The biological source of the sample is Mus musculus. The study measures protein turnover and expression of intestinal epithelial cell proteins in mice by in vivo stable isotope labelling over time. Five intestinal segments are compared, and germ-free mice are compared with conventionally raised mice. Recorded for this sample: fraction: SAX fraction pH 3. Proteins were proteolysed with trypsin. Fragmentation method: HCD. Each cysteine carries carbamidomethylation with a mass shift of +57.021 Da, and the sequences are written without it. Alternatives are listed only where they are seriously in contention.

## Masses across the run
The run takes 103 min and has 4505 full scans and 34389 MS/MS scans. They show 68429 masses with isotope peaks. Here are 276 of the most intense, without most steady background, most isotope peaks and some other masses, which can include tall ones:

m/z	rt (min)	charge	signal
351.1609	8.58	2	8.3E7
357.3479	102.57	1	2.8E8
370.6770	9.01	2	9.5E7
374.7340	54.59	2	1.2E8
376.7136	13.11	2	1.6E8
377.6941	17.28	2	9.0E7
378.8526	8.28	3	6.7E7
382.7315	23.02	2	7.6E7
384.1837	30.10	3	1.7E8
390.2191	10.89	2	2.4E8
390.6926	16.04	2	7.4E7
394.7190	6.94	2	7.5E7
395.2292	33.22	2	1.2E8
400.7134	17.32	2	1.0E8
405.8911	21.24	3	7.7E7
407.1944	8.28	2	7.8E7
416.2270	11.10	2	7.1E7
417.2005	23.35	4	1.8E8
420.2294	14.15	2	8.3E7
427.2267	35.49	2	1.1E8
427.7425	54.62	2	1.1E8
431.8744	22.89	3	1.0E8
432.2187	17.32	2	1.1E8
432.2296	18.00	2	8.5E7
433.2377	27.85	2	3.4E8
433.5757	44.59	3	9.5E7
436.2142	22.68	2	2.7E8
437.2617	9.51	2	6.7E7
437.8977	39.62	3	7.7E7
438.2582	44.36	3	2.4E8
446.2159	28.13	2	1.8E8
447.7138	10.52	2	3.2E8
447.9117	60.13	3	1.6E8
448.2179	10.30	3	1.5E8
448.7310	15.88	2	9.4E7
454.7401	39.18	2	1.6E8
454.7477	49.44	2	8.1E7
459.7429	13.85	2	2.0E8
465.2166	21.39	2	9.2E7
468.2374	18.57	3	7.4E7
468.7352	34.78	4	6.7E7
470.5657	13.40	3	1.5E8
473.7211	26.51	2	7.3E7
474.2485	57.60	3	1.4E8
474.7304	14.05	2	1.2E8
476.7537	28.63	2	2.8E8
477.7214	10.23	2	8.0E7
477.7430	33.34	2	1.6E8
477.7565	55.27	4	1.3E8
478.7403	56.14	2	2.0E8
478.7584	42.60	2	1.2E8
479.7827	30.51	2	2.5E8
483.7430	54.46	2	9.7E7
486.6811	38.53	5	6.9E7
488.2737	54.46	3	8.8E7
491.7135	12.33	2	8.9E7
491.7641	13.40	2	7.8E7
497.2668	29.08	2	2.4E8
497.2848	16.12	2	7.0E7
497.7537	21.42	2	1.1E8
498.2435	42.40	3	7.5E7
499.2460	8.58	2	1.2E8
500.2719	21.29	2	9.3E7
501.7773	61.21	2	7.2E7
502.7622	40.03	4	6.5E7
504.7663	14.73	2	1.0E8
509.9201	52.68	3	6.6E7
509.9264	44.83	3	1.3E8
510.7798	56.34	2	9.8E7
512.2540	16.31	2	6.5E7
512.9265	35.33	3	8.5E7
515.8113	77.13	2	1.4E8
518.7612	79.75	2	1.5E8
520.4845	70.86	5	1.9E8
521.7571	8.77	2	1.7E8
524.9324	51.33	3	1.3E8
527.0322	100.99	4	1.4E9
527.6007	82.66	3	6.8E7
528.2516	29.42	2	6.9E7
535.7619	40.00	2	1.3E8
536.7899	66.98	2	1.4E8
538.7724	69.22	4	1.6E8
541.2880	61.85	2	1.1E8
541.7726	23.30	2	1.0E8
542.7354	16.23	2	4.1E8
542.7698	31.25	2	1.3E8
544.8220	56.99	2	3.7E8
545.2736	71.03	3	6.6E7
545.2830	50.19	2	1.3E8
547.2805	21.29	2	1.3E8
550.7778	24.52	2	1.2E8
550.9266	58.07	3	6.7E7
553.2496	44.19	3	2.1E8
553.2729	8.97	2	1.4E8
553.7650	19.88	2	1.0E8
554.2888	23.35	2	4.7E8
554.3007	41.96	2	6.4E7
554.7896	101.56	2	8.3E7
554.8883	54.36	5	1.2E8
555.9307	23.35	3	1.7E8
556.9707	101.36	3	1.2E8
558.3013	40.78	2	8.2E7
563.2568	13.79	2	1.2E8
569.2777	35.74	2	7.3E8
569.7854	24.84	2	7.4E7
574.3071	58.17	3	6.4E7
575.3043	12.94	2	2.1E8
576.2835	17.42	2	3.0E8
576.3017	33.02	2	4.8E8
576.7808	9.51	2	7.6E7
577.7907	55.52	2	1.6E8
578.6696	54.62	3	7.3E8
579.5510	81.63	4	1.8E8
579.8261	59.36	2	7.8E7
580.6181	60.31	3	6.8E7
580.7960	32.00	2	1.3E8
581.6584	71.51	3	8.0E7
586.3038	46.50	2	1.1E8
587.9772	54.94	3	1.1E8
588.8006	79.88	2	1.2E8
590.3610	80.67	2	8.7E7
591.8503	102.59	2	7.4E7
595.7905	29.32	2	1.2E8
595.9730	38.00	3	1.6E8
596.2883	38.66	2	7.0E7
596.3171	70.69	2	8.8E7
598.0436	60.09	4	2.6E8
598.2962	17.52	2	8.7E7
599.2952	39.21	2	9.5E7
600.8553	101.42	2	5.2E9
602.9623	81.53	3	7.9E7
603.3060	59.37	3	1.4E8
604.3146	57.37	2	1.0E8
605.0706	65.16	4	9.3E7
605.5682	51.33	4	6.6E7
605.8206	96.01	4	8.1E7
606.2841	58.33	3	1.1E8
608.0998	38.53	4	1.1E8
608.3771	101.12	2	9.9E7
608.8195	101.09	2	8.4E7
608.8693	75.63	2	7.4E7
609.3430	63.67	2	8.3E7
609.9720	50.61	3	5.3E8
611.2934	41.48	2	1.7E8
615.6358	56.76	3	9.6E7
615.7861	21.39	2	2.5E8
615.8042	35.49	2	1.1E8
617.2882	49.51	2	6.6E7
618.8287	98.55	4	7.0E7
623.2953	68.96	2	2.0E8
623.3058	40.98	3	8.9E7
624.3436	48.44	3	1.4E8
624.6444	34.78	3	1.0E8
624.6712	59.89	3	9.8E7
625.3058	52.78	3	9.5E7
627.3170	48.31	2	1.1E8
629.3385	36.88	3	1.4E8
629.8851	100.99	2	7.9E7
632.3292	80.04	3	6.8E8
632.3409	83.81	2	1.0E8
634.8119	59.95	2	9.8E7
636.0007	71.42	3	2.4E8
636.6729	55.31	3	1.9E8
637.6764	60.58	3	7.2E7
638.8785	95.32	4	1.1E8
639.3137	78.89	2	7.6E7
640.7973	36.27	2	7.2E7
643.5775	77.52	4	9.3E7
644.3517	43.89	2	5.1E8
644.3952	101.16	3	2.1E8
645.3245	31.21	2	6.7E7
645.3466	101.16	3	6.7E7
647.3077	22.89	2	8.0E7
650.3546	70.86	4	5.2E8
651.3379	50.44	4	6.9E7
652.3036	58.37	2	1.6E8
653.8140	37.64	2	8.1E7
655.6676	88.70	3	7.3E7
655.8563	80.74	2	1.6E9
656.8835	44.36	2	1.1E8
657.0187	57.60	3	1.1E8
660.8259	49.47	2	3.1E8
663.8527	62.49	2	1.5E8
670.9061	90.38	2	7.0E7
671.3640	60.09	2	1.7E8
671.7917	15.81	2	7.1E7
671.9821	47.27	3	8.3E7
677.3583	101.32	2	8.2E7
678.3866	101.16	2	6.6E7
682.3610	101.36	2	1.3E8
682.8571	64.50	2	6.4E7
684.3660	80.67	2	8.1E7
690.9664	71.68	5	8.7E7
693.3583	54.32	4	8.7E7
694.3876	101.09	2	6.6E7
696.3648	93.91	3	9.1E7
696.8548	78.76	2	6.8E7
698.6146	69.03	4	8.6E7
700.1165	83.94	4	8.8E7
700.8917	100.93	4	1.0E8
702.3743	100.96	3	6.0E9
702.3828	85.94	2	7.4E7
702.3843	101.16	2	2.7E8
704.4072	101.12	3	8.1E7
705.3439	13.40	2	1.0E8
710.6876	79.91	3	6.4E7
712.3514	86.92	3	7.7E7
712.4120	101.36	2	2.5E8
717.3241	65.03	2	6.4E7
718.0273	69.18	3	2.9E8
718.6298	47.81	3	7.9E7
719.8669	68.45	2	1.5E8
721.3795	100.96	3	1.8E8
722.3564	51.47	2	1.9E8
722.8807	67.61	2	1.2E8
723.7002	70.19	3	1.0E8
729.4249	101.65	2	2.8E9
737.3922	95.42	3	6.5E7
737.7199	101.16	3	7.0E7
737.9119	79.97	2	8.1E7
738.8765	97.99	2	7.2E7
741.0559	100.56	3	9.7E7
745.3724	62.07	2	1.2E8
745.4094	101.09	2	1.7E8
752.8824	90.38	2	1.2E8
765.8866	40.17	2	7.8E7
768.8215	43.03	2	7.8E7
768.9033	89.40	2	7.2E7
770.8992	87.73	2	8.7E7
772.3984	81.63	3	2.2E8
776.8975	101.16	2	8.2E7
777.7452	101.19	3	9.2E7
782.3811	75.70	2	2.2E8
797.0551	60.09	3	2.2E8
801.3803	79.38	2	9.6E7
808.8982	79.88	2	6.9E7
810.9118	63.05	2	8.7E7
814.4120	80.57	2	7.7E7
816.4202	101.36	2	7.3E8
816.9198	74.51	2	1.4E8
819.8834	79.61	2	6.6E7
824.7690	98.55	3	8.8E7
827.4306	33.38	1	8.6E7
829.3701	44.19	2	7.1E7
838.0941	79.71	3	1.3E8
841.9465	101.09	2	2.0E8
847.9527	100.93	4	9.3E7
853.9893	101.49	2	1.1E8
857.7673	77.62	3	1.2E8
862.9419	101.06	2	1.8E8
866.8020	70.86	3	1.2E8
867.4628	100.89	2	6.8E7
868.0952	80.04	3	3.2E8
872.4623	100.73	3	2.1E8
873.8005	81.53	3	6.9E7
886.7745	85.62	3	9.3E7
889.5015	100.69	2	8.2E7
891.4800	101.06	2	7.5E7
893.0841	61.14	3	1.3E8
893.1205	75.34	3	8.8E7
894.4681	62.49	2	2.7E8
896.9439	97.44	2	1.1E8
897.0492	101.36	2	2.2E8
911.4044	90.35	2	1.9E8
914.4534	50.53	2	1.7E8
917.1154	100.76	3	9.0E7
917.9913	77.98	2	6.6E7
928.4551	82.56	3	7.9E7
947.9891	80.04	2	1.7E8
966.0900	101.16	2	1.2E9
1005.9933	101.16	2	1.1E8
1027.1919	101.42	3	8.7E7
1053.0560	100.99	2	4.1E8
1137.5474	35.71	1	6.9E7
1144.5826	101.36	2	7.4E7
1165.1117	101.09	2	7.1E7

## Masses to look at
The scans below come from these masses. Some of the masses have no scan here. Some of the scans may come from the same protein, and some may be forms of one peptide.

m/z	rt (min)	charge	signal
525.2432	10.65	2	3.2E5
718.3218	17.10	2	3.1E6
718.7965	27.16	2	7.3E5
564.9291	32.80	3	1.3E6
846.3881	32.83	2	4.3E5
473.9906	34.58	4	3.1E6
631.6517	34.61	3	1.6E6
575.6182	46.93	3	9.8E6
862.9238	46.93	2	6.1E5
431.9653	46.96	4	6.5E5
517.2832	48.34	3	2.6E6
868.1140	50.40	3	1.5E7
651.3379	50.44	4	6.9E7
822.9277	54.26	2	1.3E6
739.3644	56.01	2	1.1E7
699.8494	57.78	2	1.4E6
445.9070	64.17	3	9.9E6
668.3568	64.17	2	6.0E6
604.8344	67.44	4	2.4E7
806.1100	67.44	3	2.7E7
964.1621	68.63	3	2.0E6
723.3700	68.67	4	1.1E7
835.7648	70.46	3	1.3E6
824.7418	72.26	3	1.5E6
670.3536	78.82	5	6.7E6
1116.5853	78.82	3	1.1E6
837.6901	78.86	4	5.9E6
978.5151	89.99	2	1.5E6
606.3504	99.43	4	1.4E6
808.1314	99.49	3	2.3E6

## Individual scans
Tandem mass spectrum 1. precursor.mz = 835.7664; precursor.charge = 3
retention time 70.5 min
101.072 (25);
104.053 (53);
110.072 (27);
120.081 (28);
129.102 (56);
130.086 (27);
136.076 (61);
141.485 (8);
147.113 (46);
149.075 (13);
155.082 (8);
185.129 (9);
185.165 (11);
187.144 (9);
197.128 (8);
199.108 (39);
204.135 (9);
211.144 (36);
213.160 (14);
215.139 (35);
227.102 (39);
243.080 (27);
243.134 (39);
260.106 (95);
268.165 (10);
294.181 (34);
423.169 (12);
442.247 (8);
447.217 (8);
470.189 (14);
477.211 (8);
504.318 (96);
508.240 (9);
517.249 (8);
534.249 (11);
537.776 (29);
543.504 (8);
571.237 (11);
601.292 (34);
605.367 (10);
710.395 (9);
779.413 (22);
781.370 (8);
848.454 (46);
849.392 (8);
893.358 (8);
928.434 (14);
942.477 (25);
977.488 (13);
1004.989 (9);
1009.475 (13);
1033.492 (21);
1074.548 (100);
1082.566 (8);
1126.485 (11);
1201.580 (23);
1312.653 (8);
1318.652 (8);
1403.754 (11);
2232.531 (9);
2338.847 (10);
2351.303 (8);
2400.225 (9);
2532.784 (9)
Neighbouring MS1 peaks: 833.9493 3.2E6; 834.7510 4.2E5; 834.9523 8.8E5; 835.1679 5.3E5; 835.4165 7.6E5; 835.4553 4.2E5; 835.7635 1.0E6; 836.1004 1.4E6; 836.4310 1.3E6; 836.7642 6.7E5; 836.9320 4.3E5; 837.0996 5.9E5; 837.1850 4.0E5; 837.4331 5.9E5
What each peak is:
  1074.548 y10
  504.318 y4
  260.106 b2
  136.076 immonium Y
  129.102 y1-H2O
  104.053 immonium M
  848.454 y8
  147.113 y1
  227.102 int. PE
  199.108 int. TP
  211.144 int. LP
  601.292 b10-H2O^2+
  294.181 y2
  537.776 y10^2+
  120.081 immonium F
  130.086 y1-NH3
  243.080 b2-NH3
  101.072 immonium Q
  1201.580 b10-H2O
  1033.492 b8
  470.189 int. PEGGE
  213.160 int. VL
  977.488 y9
  423.169 b3
  185.165 int. VL-CO
  571.237 int. PEGGET
  605.367 y5
  508.240 b8-H2O^2+
  204.135 y3^2+
  710.395 int. PRQTQV
  517.249 b8^2+
  1318.652 b11
Proposed peptides: {"MQYPRQTQVSVLPEGGETPLFK": "99%"}
Source protein: Gelsolin (Gsn, P13020)

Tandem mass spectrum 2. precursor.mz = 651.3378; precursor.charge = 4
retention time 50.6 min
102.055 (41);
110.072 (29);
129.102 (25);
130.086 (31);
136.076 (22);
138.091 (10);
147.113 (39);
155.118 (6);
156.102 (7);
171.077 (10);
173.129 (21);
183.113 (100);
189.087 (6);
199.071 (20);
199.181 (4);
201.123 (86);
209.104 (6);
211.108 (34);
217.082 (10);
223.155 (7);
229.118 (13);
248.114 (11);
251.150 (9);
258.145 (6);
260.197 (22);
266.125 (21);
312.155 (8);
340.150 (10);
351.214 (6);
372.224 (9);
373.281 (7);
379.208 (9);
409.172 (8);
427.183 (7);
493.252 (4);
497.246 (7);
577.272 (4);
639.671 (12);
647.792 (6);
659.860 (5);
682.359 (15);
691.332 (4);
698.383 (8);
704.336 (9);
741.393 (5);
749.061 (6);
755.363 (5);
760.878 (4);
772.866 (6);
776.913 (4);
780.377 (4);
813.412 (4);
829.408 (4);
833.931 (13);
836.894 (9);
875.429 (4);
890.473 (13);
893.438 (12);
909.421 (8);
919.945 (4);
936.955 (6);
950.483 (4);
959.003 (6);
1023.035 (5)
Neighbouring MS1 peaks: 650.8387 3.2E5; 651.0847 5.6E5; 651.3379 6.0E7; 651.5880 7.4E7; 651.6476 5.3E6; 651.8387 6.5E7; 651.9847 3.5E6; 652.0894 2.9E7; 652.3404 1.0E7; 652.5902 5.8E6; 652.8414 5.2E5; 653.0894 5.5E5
What each peak is:
  201.123 a2
  102.055 a1
  147.113 y1
  211.108 b2-H2O
  130.086 y1-NH3
  110.072 immonium H
  129.102 y1-H2O
  260.197 y2
  136.076 immonium Y
  266.125 int. GAH
  199.071 int. ES-H2O
  682.359 y18^3+
  833.931 y14^2+
  890.473 y15^2+
  229.118 b2
  639.671 y16^3+
  217.082 int. ES
  171.077 int. ST-H2O
  340.150 b3-H2O
  251.150 int. HL
  379.208 int. IGAH
  427.183 b4-H2O
  373.281 y3
  223.155 int. HL-CO
  258.145 int. SIG
  189.087 int. ST
  749.061 y20^3+
  209.104 int. AH
  959.003 y16^2+
  659.860 y11^2+
  1023.035 y18^2+
  741.393 y12^2+
  950.483 y16-NH3^2+
  776.913 y13^2+
Proposed peptides: {"EVESIGAHLNAYSTREHTAYLIK": "99%"}
Source protein: Cytochrome b-c1 complex subunit 1, mitochondrial (Uqcrc1, Q9CZ13)

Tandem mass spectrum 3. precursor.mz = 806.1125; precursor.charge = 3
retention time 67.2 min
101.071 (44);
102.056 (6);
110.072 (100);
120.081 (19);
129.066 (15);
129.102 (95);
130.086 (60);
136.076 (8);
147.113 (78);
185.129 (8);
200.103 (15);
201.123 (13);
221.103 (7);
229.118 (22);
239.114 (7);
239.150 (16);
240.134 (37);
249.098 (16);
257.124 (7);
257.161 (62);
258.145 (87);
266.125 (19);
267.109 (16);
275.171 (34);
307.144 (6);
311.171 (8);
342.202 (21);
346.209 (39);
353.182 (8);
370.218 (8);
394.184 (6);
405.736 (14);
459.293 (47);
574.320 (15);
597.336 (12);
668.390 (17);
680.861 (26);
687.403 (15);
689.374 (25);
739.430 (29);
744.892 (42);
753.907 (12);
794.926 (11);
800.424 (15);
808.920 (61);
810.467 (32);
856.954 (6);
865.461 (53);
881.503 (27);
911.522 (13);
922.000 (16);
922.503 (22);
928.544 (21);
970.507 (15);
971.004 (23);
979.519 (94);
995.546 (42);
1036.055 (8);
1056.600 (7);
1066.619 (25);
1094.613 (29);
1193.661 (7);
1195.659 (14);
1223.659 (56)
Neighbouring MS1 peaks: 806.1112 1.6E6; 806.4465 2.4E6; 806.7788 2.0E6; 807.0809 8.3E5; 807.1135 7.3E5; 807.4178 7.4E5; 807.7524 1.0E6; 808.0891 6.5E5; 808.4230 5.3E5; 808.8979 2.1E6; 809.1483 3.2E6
What each peak is:
  110.072 immonium H
  129.102 y1-H2O
  979.519 b19^2+
  258.145 y2-NH3
  147.113 y1
  257.161 y2-H2O
  808.920 b16^2+
  130.086 y1-NH3
  1223.659 b13
  865.461 b17^2+
  459.293 y4
  101.071 immonium Q
  744.892 b15^2+
  995.546 b11
  346.209 y3
  275.171 y2
  810.467 b8
  739.430 b7
  1094.613 b12
  881.503 b9
  680.861 b14^2+
  1066.619 a12
  971.004 b19-NH3^2+
  922.503 y18-H2O^2+
  229.118 int. VE
  342.202 int. LLD
  928.544 y8
  266.125 int. HQ
  668.390 b6
  922.000 b18^2+
  267.109 int. EH
  249.098 int. EH-H2O
  129.066 int. AG
  687.403 y6
  574.320 y5
  970.507 b19-H2O^2+
  200.103 int. AQ
  405.736 b8^2+
  1195.659 a13
  201.123 int. VE-CO
  911.522 y8-NH3
  597.336 y10^2+
  794.926 y15-H2O^2+
  370.218 b7^2+
  185.129 int. LA
  1036.055 b20^2+
  239.114 int. EH-CO
  1056.600 y9
  257.124 int. QQ
  1193.661 y10
  856.954 b17-NH3^2+
  102.056 immonium E
  394.184 int. HQQ
Proposed peptides: {"APRMVLAAAGGVEHQQLLDLAQK": "99%"}
Source protein: Cytochrome b-c1 complex subunit 1, mitochondrial (Uqcrc1, Q9CZ13)

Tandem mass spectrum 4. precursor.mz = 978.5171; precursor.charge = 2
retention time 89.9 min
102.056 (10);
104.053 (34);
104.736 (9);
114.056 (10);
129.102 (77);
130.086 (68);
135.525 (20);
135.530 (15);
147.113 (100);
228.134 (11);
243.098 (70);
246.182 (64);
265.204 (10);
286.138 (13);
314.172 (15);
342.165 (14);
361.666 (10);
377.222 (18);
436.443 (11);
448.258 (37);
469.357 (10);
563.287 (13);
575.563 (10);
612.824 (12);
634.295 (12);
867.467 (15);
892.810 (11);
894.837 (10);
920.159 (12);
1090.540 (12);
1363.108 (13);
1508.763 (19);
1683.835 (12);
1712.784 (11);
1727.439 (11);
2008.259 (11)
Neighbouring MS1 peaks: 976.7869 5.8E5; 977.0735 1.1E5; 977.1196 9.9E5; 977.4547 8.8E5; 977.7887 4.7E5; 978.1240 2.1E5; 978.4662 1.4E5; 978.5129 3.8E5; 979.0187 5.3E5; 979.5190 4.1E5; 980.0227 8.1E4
What each peak is:
  147.113 y1
  129.102 y1-H2O
  243.098 b2
  130.086 y1-NH3
  246.182 y2
  448.258 y4
  104.053 immonium M
  1508.763 b13
  377.222 y3
  867.467 b7
  314.172 a3
  342.165 b3
  563.287 y5
  286.138 int. AVD
  228.134 int. VQ
  102.056 immonium E
  114.056 b1
Proposed peptides: {"[+42.0106]-AEVQQLRVQEAVDAMVK": "99%"}
Source protein: Protein FAM136A (Fam136a, Q9CR98)

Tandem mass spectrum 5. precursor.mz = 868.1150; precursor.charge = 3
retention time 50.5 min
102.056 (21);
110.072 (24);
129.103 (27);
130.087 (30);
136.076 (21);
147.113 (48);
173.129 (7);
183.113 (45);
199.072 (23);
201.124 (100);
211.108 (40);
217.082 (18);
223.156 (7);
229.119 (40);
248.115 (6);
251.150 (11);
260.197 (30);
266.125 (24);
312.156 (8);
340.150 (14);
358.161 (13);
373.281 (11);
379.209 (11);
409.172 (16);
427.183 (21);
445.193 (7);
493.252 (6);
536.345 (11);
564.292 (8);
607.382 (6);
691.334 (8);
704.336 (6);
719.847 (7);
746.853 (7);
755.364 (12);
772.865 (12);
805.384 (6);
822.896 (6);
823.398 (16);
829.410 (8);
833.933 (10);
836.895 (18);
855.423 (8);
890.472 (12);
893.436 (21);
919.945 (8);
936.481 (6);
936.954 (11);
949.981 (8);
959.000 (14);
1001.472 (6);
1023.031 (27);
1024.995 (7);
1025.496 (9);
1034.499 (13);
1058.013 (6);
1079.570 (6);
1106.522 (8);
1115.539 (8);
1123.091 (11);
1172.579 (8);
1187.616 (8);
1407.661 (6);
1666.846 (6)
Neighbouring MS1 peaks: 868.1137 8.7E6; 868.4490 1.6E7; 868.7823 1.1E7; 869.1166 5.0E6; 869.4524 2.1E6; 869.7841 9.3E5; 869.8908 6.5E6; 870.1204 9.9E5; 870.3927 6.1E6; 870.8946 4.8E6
The same neutral mass as scan 2, in a different charge state and at about the same time. Shared peaks include scan 2's b2, y1, y2, y3, y14^2+, y15^2+, y16^2+ and y18^2+.
What each peak is:
  201.124 a2
  147.113 y1
  229.119 b2
  211.108 b2-H2O
  260.197 y2
  130.087 y1-NH3
  1023.031 y18^2+
  129.103 y1-H2O
  266.125 int. GAH
  110.072 immonium H
  199.072 int. ES-H2O
  427.183 b4-H2O
  136.076 immonium Y
  102.056 a1
  217.082 int. ES
  823.398 b8
  959.000 y16^2+
  340.150 b3-H2O
  358.161 b3
  890.472 y15^2+
  251.150 int. HL
  536.345 y4
  373.281 y3
  379.209 int. IGAH
  1123.091 y20^2+
  833.933 y14^2+
  1025.496 b19-H2O^2+ M+1
  1187.616 y21^2+
  1106.522 b20-H2O^2+
  1115.539 b20^2+
  445.193 b4
  223.156 int. HL-CO
  1024.995 b19-H2O^2+
  1666.846 y14
  1079.570 y19^2+
  936.481 b9
  607.382 y5
  805.384 b8-H2O
Proposed peptides: {"EVESIGAHLNAYSTREHTAYLIK": "99%"}
Source protein: Cytochrome b-c1 complex subunit 1, mitochondrial (Uqcrc1, Q9CZ13)

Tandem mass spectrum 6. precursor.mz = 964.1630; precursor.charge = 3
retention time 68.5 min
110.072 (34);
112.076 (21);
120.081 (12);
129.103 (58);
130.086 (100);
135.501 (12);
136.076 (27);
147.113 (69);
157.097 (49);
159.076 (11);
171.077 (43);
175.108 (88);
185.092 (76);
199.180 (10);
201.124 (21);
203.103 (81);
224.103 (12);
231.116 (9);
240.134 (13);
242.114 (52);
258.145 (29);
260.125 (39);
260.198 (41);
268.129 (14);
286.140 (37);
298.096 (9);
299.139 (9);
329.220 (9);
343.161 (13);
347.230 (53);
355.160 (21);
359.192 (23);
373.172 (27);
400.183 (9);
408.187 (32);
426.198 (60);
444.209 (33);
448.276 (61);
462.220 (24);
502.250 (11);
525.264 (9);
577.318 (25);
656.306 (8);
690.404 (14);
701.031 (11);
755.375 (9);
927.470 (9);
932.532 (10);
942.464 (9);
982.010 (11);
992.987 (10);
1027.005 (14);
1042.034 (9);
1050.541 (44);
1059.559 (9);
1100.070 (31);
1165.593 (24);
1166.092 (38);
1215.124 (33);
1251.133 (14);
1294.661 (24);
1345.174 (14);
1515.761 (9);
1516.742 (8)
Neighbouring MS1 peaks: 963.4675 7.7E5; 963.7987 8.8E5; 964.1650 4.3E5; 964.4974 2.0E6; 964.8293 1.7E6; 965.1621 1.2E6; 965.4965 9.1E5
What each peak is:
  130.086 y1-NH3
  175.108 a2
  203.103 b2
  185.092 b2-H2O
  147.113 y1
  448.276 y4
  129.103 y1-H2O
  347.230 y3
  242.114 int. TSA-H2O
  1050.541 y17^2+
  260.198 y2
  260.125 int. TSA
  1166.092 y19^2+ M+1
  286.140 b3-H2O
  110.072 immonium H
  444.209 b5-H2O
  1215.124 y20^2+
  1100.070 y18^2+
  258.145 int. SAV
  373.172 b4-H2O
  577.318 y5
  1165.593 y19^2+
  462.220 b5
  359.192 int. KTE
  201.124 int. SL
  690.404 y6
  240.134 int. SAV-H2O
  159.076 int. SA
  982.010 y16^2+
  932.532 y8
  298.096 int. HC
  1042.034 y17-NH3^2+
  231.116 int. VM
  329.220 y3-H2O
Proposed peptides: {"TTTSAVMVHCLRQKTEDELLETSLK": "99%"}
Source protein: Carboxylesterase 1D (Ces1d, Q8VCT4)

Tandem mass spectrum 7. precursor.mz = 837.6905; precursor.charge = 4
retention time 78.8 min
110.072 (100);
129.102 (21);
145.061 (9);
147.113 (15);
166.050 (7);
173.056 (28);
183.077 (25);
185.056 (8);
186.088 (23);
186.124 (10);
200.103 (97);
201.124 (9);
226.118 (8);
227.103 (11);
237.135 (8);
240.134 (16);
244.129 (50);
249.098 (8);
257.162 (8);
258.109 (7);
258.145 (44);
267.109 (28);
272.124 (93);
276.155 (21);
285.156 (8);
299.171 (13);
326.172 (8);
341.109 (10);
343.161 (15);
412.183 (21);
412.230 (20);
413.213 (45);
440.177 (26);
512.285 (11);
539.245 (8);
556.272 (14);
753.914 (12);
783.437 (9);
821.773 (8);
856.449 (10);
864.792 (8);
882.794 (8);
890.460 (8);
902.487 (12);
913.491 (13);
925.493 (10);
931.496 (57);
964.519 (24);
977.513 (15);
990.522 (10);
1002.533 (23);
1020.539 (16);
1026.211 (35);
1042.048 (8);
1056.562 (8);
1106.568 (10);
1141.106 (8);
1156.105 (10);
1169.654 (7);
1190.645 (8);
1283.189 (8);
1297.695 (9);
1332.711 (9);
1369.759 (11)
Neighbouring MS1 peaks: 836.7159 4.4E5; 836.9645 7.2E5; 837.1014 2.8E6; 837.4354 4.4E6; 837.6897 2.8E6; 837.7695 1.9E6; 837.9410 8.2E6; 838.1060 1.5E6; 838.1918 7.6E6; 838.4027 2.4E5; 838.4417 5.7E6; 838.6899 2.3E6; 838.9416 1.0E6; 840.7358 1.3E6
What each peak is:
  110.072 immonium H
  272.124 b3
  931.496 y25^3+
  244.129 a3
  413.213 y3
  258.145 y2-H2O
  1026.211 y28^3+
  173.056 b2
  267.109 int. EH
  440.177 b5-NH3
  964.519 y26^3+
  1002.533 y27^3+
  186.088 int. AN
  129.102 y1-H2O
  276.155 y2
  147.113 y1
  343.161 b4
  556.272 b6
  902.487 y24^3+
  753.914 y13^2+
  512.285 y4
  1369.759 y12
  990.522 y18^2+
  783.437 y21^3+
  201.124 int. SI
  145.061 a2
  285.156 int. VAN
  864.792 y23^3+
  539.245 b6-NH3
  1056.562 y9
  890.460 y16^2+
  249.098 int. EH-H2O
  237.135 int. VH
  821.773 y22^3+
  1169.654 y10
Proposed peptides: {"DGVANVSIEDRVISLSGEHSIIGRTMVVHEK": "99%"}
Source protein: Superoxide dismutase [Cu-Zn] (Sod1, P08228)

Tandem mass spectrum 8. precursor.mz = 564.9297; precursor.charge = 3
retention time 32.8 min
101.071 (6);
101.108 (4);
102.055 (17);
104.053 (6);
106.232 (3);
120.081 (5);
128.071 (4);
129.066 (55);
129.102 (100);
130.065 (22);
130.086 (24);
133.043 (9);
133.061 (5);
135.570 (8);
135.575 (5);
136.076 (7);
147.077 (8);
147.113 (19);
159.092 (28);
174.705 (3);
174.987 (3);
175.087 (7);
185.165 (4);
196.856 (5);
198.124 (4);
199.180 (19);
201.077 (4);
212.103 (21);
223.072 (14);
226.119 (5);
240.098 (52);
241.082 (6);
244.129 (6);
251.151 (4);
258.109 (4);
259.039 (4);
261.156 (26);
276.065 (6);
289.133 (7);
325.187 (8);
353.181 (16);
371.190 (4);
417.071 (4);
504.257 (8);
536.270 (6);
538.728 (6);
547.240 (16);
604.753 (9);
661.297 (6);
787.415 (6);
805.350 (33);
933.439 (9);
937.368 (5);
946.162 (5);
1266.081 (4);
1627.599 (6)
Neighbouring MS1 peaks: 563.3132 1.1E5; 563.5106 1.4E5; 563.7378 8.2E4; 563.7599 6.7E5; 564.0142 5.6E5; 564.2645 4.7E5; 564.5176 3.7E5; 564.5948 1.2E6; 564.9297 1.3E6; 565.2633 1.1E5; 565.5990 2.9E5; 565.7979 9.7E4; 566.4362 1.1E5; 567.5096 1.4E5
What each peak is:
  129.102 y1-H2O
  240.098 b2-H2O
  805.350 y7
  159.092 immonium W
  261.156 y2
  130.086 y1-NH3
  147.113 y1
  102.055 a1
  547.240 y9^2+
  353.181 b3-H2O
  604.753 y10^2+
  133.043 immonium C(cam)
  933.439 y8
  504.257 y4
  289.133 int. CK
  538.728 y9-NH3^2+
  661.297 y11^2+
  241.082 b2-NH3
  244.129 y2-NH3
  276.065 int. DC
  101.071 immonium Q
  101.108 immonium K
  371.190 b3
  258.109 b2
Proposed peptides: {"EQLLDCKGEDGWNK as its M+1 isotope": "99%"}
Source protein: E3 SUMO-protein ligase RanBP2 (Ranbp2, Q9ERU9)

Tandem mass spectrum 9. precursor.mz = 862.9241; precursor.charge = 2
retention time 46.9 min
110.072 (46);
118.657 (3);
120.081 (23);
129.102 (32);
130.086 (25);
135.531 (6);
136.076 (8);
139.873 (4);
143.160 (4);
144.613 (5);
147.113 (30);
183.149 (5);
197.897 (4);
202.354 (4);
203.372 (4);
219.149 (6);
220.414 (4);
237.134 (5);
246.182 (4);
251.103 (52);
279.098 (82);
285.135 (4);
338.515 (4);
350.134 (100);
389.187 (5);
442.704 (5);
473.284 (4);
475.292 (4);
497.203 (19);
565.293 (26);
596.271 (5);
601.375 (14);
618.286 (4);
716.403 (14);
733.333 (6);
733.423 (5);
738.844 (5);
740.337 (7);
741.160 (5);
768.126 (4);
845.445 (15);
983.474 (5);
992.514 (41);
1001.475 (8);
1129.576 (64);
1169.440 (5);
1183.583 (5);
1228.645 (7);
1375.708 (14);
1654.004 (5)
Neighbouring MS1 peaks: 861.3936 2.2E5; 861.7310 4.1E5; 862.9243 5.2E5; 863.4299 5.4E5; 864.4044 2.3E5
What each peak is:
  350.134 b3
  279.098 b2
  1129.576 y10
  251.103 a2
  110.072 immonium H
  992.514 y9
  129.102 y1-H2O
  147.113 y1
  565.293 y10^2+
  130.086 y1-NH3
  120.081 immonium F
  497.203 b4
  845.445 y8
  1375.708 y12
  716.403 y7
  601.375 y6
  136.076 immonium Y
  740.337 b13^2+
  1228.645 y11
  733.333 b6
  596.271 b5
  237.134 int. VH
  285.135 int. HF
  246.182 y2
Proposed peptides: {"DYAFVHFEDRGAAVK": "99%"}
Source protein: Heterogeneous nuclear ribonucleoprotein Q (Hnrnpr, Q8VHM5)

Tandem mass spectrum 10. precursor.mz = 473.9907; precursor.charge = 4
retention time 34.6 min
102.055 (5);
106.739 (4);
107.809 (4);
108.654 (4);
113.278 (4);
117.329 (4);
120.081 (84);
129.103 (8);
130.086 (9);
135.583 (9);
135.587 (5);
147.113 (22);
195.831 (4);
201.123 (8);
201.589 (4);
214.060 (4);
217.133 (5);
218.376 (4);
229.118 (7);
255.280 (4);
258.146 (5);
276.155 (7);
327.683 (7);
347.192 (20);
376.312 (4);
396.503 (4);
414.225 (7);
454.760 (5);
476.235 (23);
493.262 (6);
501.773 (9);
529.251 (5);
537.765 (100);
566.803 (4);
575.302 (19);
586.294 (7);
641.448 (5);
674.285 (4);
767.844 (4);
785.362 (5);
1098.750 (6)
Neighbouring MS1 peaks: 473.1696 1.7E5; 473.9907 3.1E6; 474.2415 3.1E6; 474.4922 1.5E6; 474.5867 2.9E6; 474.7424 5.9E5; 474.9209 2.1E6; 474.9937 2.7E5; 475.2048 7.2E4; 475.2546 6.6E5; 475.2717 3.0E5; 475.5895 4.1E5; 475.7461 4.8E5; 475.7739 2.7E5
What each peak is:
  537.765 b9^2+
  120.081 immonium F
  476.235 y4
  147.113 y1
  347.192 y3
  575.302 y5
  130.086 y1-NH3
  129.103 y1-H2O
  201.123 int. VE-CO
  229.118 int. VE
  327.683 b5^2+
  276.155 y2
  586.294 b10^2+
  529.251 b9-NH3^2+
  258.146 y2-H2O
  102.055 immonium E
Proposed peptides: {"RFHGRAFSDPFVEAEK": "99%"}
Source protein: Heat shock 70 kDa protein 4 (Hspa4, Q61316)

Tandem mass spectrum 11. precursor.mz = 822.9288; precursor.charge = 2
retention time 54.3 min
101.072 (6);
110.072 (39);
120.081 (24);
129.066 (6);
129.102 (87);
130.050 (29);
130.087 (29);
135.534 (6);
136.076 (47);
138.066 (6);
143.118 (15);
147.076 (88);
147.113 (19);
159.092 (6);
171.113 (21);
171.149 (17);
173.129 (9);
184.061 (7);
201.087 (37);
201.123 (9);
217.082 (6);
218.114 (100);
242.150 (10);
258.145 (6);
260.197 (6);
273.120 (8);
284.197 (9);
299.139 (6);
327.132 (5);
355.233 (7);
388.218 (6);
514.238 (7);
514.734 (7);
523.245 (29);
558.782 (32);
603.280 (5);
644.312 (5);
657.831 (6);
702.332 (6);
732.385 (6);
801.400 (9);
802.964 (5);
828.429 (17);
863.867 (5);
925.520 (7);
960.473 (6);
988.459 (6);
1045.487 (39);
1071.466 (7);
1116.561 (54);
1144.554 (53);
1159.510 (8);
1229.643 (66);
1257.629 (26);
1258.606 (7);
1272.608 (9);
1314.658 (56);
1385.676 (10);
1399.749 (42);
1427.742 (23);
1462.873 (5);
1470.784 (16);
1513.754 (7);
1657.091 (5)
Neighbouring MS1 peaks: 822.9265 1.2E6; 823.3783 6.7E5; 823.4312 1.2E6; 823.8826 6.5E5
What each peak is:
  218.114 y2
  147.076 y1
  1229.643 a13
  1314.658 b14
  1116.561 a12
  1144.554 b12
  1399.749 a15
  1045.487 b11
  201.087 y2-NH3
  523.245 b11^2+
  130.050 y1-NH3
  1257.629 b13
  1427.742 b15
  171.113 int. IG
  828.429 b9
  143.118 int. IG-CO
  242.150 int. GIA
  284.197 int. IGI
  273.120 b3
  355.233 int. IGIA
  514.238 b11-H2O^2+
  514.734 b11-NH3^2+
  101.072 immonium Q
  657.831 b14^2+
  988.459 b10
  388.218 y4
  129.066 y1-H2O
  960.473 a10
  644.312 b7
  327.132 b4-NH3
Proposed peptides: {"TGNAGSRLACGVIGIAQ": "99%"}
Source protein: Superoxide dismutase [Cu-Zn] (Sod1, P08228)

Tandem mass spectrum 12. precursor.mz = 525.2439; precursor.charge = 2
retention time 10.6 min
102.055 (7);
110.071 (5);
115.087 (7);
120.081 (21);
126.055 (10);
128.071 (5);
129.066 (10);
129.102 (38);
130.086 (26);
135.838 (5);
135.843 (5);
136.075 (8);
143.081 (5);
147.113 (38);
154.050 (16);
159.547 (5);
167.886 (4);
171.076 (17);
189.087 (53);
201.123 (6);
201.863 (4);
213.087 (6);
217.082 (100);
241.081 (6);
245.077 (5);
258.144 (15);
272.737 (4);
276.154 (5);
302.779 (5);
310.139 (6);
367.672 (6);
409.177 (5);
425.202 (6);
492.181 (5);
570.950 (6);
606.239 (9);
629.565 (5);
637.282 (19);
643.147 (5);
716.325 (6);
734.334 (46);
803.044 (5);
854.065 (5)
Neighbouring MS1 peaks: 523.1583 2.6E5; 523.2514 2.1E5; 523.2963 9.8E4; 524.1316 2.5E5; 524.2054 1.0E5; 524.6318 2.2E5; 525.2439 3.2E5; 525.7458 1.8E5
What each peak is:
  217.082 b2
  189.087 a2
  734.334 y6
  129.102 y1-H2O
  147.113 y1
  130.086 y1-NH3
  637.282 y5
  136.075 immonium Y
  102.055 immonium E
  716.325 y6-H2O
  367.672 y6^2+
  213.087 int. PD
  310.139 y5-H2O^2+
  425.202 y3
Proposed peptides: {"SEVPPDYDK": "99%"}
Source protein: Cyclin-Y (Ccny, Q8BGU5)

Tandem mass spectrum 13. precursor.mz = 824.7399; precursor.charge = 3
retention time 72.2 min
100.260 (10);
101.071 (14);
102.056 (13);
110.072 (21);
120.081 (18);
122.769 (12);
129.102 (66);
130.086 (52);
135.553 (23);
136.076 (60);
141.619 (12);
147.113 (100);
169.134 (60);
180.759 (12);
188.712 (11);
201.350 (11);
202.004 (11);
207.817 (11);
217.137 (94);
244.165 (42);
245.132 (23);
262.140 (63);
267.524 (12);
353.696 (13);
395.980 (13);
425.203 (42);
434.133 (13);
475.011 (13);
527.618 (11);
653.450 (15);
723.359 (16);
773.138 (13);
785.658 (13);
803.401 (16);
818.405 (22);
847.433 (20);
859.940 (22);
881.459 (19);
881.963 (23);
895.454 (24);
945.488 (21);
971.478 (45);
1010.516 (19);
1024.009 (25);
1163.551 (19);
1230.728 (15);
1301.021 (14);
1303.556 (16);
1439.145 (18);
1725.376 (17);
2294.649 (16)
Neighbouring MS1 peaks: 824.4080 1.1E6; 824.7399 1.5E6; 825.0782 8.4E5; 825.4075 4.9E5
What each peak is:
  147.113 y1
  129.102 y1-H2O
  262.140 y2
  136.076 immonium Y
  130.086 y1-NH3
  425.203 y3
  1024.009 b18^2+
  895.454 b16^2+
  818.405 precursor-H2O^3+
  859.940 b15^2+
  847.433 b7
  120.081 immonium F
  803.401 b14^2+
  101.071 immonium Q
  102.056 a1
Proposed peptides: {"ERTALFEEISRSGELAQEYDK as its M+1 isotope": "90%"}
Source protein: Structural maintenance of chromosomes protein 1A (Smc1a, Q9CU62)

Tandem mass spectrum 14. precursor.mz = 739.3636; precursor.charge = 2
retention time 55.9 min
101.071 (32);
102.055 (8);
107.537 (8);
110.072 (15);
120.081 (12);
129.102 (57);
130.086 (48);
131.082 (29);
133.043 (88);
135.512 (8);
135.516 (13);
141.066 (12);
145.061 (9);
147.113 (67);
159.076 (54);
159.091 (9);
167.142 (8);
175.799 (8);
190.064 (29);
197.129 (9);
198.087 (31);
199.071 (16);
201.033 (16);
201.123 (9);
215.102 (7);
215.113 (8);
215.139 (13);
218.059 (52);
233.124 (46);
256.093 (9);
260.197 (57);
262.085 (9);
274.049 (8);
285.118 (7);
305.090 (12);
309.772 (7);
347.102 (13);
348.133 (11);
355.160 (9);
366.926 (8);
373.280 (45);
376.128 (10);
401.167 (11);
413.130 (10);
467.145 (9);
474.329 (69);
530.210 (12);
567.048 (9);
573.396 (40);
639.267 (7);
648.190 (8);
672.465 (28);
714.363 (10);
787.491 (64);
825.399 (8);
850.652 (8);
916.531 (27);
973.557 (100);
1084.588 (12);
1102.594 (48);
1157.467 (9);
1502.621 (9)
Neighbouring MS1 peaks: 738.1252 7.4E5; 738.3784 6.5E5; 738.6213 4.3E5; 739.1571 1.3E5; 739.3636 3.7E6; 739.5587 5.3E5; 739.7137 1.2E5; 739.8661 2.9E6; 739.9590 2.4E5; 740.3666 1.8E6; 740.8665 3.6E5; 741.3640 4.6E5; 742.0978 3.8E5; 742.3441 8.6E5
What each peak is:
  973.557 y9
  133.043 immonium C(cam)
  474.329 y4
  147.113 y1
  787.491 y7
  129.102 y1-H2O
  260.197 y2
  159.076 b2
  218.059 int. GC
  130.086 y1-NH3
  1102.594 y10
  373.280 y3
  573.396 y5
  198.087 b3-H2O
  131.082 a2
  190.064 int. GC-CO
  672.465 y6
  916.531 y8
  347.102 int. GCE
  215.139 int. TL
  141.066 b2-H2O
  1084.588 y10-H2O
  305.090 int. SGC
  401.167 int. GEDV
  348.133 a4
  376.128 b4
  201.123 int. VT
  145.061 int. SG
  197.129 int. TL-H2O
  102.055 immonium E
  215.102 int. DV
Proposed peptides: {"ASGCEGEDVVTLLK": "99%"}
Source protein: Hexokinase-2 (Hk2, O08528)

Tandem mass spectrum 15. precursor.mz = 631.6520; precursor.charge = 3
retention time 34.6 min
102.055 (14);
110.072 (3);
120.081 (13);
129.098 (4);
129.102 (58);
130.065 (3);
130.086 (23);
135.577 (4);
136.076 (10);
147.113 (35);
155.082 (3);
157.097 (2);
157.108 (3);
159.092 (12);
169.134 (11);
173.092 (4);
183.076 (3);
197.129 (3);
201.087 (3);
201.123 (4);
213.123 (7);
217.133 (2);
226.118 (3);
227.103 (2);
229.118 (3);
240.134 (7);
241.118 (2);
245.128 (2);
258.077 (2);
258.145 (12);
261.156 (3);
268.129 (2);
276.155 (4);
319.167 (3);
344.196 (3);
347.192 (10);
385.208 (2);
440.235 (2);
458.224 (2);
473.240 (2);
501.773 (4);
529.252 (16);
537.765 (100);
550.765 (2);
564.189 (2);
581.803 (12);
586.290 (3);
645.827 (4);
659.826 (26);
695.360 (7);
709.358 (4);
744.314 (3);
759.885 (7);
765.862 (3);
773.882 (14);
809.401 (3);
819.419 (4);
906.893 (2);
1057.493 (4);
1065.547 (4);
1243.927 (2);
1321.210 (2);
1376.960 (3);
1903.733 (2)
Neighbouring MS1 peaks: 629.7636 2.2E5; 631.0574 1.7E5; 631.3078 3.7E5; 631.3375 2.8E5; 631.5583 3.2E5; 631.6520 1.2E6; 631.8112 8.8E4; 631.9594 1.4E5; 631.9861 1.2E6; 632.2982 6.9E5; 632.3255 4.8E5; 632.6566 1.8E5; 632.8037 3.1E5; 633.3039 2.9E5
Same neutral mass as scan 10, in a different charge state and at about the same time. The peaks in common include scan 10's b9^2+, b10^2+, y1, y2 and y3.
What each peak is:
  537.765 b9^2+
  129.102 y1-H2O
  147.113 y1
  659.826 b11^2+
  130.086 y1-NH3
  529.252 b9-NH3^2+
  102.055 immonium E
  773.882 b13^2+
  120.081 immonium F
  258.145 y2-H2O
  347.192 y3
  173.092 int. EA-CO
  709.358 b12^2+
  201.123 int. VE-CO
  276.155 y2
  819.419 y7
  1057.493 b9-NH3
  229.118 int. VE
  319.167 b5-NH3^2+
  809.401 b14^2+
  201.087 int. EA
  183.076 int. EA-H2O
  586.290 b10^2+
  110.072 immonium H
  344.196 int. PFV
  245.128 int. PF
  217.133 int. PF-CO
  473.240 int. PFVE
  458.224 y4-H2O
  241.118 b4-NH3^2+
Proposed peptides: {"RFHGRAFSDPFVEAEK": "90%"}
Source protein: Heat shock 70 kDa protein 4 (Hspa4, Q61316)

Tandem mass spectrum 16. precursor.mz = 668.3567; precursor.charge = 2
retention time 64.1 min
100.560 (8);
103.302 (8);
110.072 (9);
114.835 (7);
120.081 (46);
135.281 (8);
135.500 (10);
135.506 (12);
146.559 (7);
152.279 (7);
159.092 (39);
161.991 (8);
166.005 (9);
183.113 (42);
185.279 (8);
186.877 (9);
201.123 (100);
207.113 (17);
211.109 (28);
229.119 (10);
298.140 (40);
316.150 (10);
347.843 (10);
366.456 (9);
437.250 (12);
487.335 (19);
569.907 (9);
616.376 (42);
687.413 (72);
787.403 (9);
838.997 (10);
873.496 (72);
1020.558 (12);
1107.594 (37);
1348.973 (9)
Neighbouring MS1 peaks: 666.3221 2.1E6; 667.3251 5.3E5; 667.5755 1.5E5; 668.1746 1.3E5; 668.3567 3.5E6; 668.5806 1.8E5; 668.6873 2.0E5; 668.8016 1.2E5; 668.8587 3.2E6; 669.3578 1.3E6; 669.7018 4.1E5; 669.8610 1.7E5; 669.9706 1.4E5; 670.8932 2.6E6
What each peak is:
  201.123 a2
  687.413 y6
  873.496 y7
  120.081 immonium F
  616.376 y5
  298.140 b3-H2O
  159.092 immonium W
  1107.594 y9
  211.109 b2-H2O
  487.335 y4
  437.250 y7^2+
  1020.558 y8
  316.150 b3
  229.119 b2
Proposed peptides: {"EVSFWAELRAK": "99%"}
Source protein: Carboxylesterase 1D (Ces1d, Q8VCT4)

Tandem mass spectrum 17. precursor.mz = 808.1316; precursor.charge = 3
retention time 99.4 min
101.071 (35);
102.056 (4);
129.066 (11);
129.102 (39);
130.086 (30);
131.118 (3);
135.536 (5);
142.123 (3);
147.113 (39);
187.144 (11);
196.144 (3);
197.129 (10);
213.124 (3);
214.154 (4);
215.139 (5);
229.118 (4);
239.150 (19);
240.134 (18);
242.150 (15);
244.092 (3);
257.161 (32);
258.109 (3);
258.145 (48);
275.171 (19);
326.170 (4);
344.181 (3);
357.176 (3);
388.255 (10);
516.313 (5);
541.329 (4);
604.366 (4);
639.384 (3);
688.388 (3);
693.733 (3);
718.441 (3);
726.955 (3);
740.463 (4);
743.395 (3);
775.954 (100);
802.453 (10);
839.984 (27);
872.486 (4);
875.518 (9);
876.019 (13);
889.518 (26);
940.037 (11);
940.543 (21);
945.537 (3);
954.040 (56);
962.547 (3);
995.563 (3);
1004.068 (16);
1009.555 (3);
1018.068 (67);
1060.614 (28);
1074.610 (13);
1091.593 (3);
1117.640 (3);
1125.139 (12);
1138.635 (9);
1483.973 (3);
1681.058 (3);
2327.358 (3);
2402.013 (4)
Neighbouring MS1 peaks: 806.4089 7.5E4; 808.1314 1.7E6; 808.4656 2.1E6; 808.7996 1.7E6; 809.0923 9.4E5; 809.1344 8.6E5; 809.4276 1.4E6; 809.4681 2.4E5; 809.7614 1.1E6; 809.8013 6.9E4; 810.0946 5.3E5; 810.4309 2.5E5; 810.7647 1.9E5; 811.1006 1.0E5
What each peak is:
  775.954 b13^2+
  1018.068 b17^2+
  954.040 b16^2+
  258.145 y2-NH3
  129.102 y1-H2O
  147.113 y1
  101.071 immonium Q
  257.161 y2-H2O
  130.086 y1-NH3
  839.984 b14^2+
  889.518 b15^2+
  275.171 y2
  242.150 int. LQ
  1074.610 b18^2+
  187.144 a2
  802.453 precursor-NH3^3+
  388.255 y3
  197.129 b2-H2O
  1138.635 b19^2+
  516.313 y4
  215.139 b2
  326.170 b3-H2O
  872.486 y7
  541.329 b9^2+
  102.056 immonium E
  229.118 int. LD
  214.154 int. LQ-CO
  344.181 b3
  258.109 int. EQ
  357.176 int. LDQ
  1009.555 b17-NH3^2+
  244.092 int. DQ
  718.441 b12^2+
Proposed peptides: {"LTELQLRARQLLDQVEQIQK": "99%"}
Source protein: Transmembrane emp24 domain-containing protein 4 (Tmed4, Q8R1V4)

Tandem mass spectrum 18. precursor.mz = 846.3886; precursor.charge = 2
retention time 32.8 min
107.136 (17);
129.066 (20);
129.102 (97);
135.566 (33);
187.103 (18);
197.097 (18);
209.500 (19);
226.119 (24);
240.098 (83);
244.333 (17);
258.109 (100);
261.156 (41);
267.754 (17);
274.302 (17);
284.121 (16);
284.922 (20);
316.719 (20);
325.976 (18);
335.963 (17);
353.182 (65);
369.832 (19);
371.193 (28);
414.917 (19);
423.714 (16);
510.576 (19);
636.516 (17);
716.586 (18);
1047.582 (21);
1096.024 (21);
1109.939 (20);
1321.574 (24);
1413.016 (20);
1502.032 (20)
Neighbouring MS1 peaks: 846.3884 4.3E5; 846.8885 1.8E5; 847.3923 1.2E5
What each peak is:
  258.109 b2
  129.102 y1-H2O
  240.098 b2-H2O
  353.182 b3-H2O
  261.156 y2
  371.193 b3
  1321.574 y11
Proposed peptides: {"EQLLDCKGEDGWNK": "60%", "none of these": "40%"}
Source protein: E3 SUMO-protein ligase RanBP2 (Ranbp2, Q9ERU9), if the peptide is right

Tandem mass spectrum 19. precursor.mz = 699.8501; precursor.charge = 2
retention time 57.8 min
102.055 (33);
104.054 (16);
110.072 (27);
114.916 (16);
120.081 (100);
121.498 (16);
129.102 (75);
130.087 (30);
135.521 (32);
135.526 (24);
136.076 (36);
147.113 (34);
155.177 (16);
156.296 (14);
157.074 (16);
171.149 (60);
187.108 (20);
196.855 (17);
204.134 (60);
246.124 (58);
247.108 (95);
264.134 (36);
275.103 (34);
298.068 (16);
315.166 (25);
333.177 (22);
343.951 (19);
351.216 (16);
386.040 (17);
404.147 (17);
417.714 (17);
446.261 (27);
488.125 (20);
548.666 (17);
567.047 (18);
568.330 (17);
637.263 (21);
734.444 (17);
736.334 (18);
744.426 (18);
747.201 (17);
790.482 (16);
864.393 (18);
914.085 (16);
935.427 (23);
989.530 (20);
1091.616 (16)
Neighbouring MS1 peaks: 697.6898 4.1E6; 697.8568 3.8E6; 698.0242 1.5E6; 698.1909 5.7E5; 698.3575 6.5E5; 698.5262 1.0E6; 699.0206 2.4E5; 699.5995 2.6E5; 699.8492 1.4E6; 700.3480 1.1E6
What each peak is:
  129.102 y1-H2O
  204.134 y2
  264.134 a2
  136.076 immonium Y
  275.103 b2-NH3
  147.113 y1
  102.055 immonium E
  130.087 y1-NH3
  446.261 y4
  315.166 y3-H2O
  935.427 b8-H2O
  333.177 y3
  637.263 b5-H2O
  187.108 y2-NH3
  736.334 b6-H2O
  864.393 b7-H2O
  744.426 y7
  404.147 b3-NH3
Proposed peptides: {"QYEAYVQALEGK": "90%"}
Source protein: Pre-mRNA-splicing regulator WTAP (Wtap, Q9ER69)

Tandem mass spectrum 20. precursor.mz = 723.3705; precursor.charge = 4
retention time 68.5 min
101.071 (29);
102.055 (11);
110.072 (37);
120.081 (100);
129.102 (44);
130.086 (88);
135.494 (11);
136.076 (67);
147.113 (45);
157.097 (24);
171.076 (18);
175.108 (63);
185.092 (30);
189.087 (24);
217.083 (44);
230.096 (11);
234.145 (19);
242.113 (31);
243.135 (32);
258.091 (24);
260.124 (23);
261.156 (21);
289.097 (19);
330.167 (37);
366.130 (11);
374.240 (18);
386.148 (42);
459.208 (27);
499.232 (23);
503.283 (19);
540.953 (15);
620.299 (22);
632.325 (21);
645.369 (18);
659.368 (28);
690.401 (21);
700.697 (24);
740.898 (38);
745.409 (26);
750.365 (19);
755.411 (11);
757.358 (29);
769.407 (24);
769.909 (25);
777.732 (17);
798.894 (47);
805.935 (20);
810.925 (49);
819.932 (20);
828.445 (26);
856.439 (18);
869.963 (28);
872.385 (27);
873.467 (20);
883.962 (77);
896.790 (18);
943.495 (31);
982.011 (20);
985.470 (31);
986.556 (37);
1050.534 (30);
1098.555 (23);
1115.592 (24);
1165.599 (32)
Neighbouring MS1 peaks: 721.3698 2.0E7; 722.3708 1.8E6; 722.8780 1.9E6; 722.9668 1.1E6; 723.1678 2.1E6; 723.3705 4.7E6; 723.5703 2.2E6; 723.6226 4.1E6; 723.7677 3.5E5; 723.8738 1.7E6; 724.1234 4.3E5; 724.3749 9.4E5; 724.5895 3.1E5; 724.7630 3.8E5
The same neutral mass as scan 6, at another charge and at about the same time. Recurring here: scan 6's y1, y6, y16^2+, y17^2+ and y19^2+.
What each peak is:
  130.086 y1-NH3
  175.108 a2
  798.894 b14-NH3^2+
  147.113 y1
  129.102 y1-H2O
  110.072 immonium H
  1165.599 y19^2+
  242.113 int. TSA-H2O
  185.092 b2-H2O
  1050.534 y17^2+
  101.071 immonium Q
  700.697 y17^3+
  260.124 int. TSA
  690.401 y6
  982.011 y16^2+
  896.790 y23^3+
  102.055 immonium E
Proposed peptides: {"TTTSAVMVHCLRQKTEDELLETSLK": "90%"}
Source protein: Carboxylesterase 1D (Ces1d, Q8VCT4)

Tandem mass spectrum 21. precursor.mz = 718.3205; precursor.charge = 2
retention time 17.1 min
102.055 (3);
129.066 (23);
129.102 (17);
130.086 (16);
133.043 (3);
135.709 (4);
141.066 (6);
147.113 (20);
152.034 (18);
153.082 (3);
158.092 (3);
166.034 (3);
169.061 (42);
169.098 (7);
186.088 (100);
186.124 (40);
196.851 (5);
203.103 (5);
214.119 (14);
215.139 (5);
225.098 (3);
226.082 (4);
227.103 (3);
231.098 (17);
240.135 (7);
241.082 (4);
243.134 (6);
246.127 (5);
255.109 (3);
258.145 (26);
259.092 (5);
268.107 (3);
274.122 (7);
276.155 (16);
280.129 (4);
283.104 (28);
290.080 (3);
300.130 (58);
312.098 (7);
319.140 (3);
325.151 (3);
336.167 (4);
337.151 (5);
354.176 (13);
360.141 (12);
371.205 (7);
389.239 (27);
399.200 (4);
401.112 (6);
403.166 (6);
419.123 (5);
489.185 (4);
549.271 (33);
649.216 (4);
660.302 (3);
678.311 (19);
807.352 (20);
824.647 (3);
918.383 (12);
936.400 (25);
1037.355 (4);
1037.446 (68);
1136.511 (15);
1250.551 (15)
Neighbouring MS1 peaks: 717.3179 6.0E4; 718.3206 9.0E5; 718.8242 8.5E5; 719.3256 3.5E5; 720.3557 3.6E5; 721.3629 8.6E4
What each peak is:
  186.088 b2
  1037.446 y8
  300.130 b3
  169.061 b2-NH3
  186.124 int. NV-CO
  549.271 y4
  283.104 b3-NH3
  389.239 y3
  258.145 y2-H2O
  936.400 y7
  147.113 y1
  807.352 y6
  678.311 y5
  129.102 y1-H2O
  231.098 int. TE
  276.155 y2
  130.086 y1-NH3
  1250.551 y10
  1136.511 y9
  214.119 int. NV
  360.141 int. TEE
  918.383 y7-H2O
  274.122 int. CL
  371.205 a4
  403.166 int. ECL
  243.134 int. LE
  401.112 int. EEC-H2O
  215.139 int. LE-CO
  203.103 int. TE-CO
  259.092 int. EE
  419.123 int. EEC
  246.127 int. CL-CO
  241.082 int. EE-H2O
  489.185 int. TEEE
  399.200 b4
  660.302 y5-H2O
  290.080 int. EC
  102.055 immonium E
  133.043 immonium C(cam)
  158.092 a2
Proposed peptides: {"GQNVTEEECLEK": "99%"}
Source protein: Glycolipid transfer protein (Gltp, Q9JL62)

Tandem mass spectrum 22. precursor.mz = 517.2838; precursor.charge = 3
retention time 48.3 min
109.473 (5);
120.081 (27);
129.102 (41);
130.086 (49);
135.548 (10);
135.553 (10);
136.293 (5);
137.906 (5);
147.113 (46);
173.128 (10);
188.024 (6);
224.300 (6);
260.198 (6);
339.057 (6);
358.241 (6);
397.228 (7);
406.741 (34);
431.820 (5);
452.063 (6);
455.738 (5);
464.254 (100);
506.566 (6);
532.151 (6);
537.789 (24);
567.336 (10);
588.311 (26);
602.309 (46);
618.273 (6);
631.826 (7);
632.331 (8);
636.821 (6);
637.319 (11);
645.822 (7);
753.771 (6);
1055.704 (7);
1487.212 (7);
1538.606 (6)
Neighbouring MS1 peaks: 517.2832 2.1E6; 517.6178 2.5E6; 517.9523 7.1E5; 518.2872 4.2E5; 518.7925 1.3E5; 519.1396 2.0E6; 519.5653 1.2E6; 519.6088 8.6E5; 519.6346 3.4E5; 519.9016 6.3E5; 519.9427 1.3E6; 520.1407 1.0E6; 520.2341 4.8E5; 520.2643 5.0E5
What each peak is:
  464.254 b8^2+
  130.086 y1-NH3
  147.113 y1
  602.309 b10^2+
  129.102 y1-H2O
  406.741 b7^2+
  120.081 immonium F
  537.789 b9^2+
  567.336 b5-NH3
  397.228 b3-NH3
  645.822 b11^2+
  636.821 b11-H2O^2+
  260.198 y2
  455.738 b8-NH3^2+
Proposed peptides: {"RTRLGLDDFESLK": "99%"}
Source protein: Serine/threonine-protein kinase 38-like (Stk38l, Q7TSE6)

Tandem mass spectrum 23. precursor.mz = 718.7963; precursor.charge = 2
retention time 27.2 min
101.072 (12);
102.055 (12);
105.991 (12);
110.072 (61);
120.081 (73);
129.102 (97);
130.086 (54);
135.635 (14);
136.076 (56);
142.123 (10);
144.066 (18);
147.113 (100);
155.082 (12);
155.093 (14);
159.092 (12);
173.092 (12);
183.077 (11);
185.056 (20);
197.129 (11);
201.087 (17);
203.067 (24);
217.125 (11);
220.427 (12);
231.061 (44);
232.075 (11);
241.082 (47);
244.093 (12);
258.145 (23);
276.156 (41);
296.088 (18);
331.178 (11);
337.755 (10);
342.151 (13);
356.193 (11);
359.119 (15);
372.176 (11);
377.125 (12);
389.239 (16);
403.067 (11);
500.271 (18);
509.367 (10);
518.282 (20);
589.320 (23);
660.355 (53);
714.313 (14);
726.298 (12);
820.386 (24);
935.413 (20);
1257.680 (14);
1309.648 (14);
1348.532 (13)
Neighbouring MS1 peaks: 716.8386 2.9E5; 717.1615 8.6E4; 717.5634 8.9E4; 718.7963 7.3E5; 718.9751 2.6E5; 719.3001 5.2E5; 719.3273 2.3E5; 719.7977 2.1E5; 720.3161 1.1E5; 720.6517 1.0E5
What each peak is:
  147.113 y1
  129.102 y1-H2O
  130.086 y1-NH3
  660.355 y6
  241.082 b2-H2O
  276.156 y2
  820.386 y7
  589.320 y5
  258.145 y2-H2O
  935.413 y8
  518.282 y4
  144.066 b1
  500.271 y4-H2O
  389.239 y3
  359.119 int. DDQ
  102.055 immonium E
  101.072 immonium Q
  372.176 int. ELE
Proposed peptides: {"[+42.0106]-TDDQDCAAELEK": "99%"}
Source protein: Caspase-7 (Casp7, P97864)

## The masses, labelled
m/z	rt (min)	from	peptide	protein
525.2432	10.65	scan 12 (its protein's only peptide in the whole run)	SEVPPDYDK	Ccny (rests on one peptide)
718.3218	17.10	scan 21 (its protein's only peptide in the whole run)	GQNVTEEECLEK	Gltp (rests on one peptide)
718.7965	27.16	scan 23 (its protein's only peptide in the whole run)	[+42.0106]-TDDQDCAAELEK	Casp7 (rests on one peptide)
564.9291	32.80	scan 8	EQLLDCKGEDGWNK as its M+1 isotope	Ranbp2
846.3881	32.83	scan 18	EQLLDCKGEDGWNK (uncertain)	Ranbp2, if the peptide is right
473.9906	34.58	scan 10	RFHGRAFSDPFVEAEK	Hspa4
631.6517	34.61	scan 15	RFHGRAFSDPFVEAEK	Hspa4
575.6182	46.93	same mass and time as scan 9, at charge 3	DYAFVHFEDRGAAVK	Hnrnpr
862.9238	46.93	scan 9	DYAFVHFEDRGAAVK	Hnrnpr
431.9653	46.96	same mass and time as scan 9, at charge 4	DYAFVHFEDRGAAVK	Hnrnpr
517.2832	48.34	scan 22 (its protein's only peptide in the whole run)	RTRLGLDDFESLK	Stk38l (rests on one peptide)
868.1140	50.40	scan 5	EVESIGAHLNAYSTREHTAYLIK	Uqcrc1
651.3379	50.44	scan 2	EVESIGAHLNAYSTREHTAYLIK	Uqcrc1
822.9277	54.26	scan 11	TGNAGSRLACGVIGIAQ	Sod1
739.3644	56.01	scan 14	ASGCEGEDVVTLLK	Hk2
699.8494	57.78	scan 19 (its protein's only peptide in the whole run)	QYEAYVQALEGK	Wtap (rests on one peptide)
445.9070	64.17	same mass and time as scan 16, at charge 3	EVSFWAELRAK	Ces1d
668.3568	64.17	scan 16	EVSFWAELRAK	Ces1d
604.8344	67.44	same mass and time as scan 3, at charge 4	APRMVLAAAGGVEHQQLLDLAQK	Uqcrc1
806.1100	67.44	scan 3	APRMVLAAAGGVEHQQLLDLAQK	Uqcrc1
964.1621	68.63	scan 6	TTTSAVMVHCLRQKTEDELLETSLK	Ces1d
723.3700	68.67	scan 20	TTTSAVMVHCLRQKTEDELLETSLK	Ces1d
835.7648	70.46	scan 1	MQYPRQTQVSVLPEGGETPLFK	Gsn
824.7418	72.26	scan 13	ERTALFEEISRSGELAQEYDK as its M+1 isotope	Smc1a
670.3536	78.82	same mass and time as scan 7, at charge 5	DGVANVSIEDRVISLSGEHSIIGRTMVVHEK	Sod1
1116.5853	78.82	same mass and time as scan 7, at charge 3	DGVANVSIEDRVISLSGEHSIIGRTMVVHEK	Sod1
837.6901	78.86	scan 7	DGVANVSIEDRVISLSGEHSIIGRTMVVHEK	Sod1
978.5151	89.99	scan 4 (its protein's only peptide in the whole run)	[+42.0106]-AEVQQLRVQEAVDAMVK	Fam136a (rests on one peptide)
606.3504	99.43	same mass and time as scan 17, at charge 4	LTELQLRARQLLDQVEQIQK	Tmed4
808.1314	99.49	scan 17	LTELQLRARQLLDQVEQIQK	Tmed4

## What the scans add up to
- Scans 2, 3 and 5: 2 peptides of Cytochrome b-c1 complex subunit 1, mitochondrial (Uqcrc1, Q9CZ13). These scans cover residues 112-134 and 226-248 of its 480 residues.
- Scans 6, 16 and 20: 2 peptides of Carboxylesterase 1D (Ces1d, Q8VCT4). These scans cover residues 275-299 and 541-551 of its 565 residues.
- Scans 7 and 11: 2 peptides of Superoxide dismutase [Cu-Zn] (Sod1, P08228). These scans cover residues 93-123 and 138-154 of its 154 residues.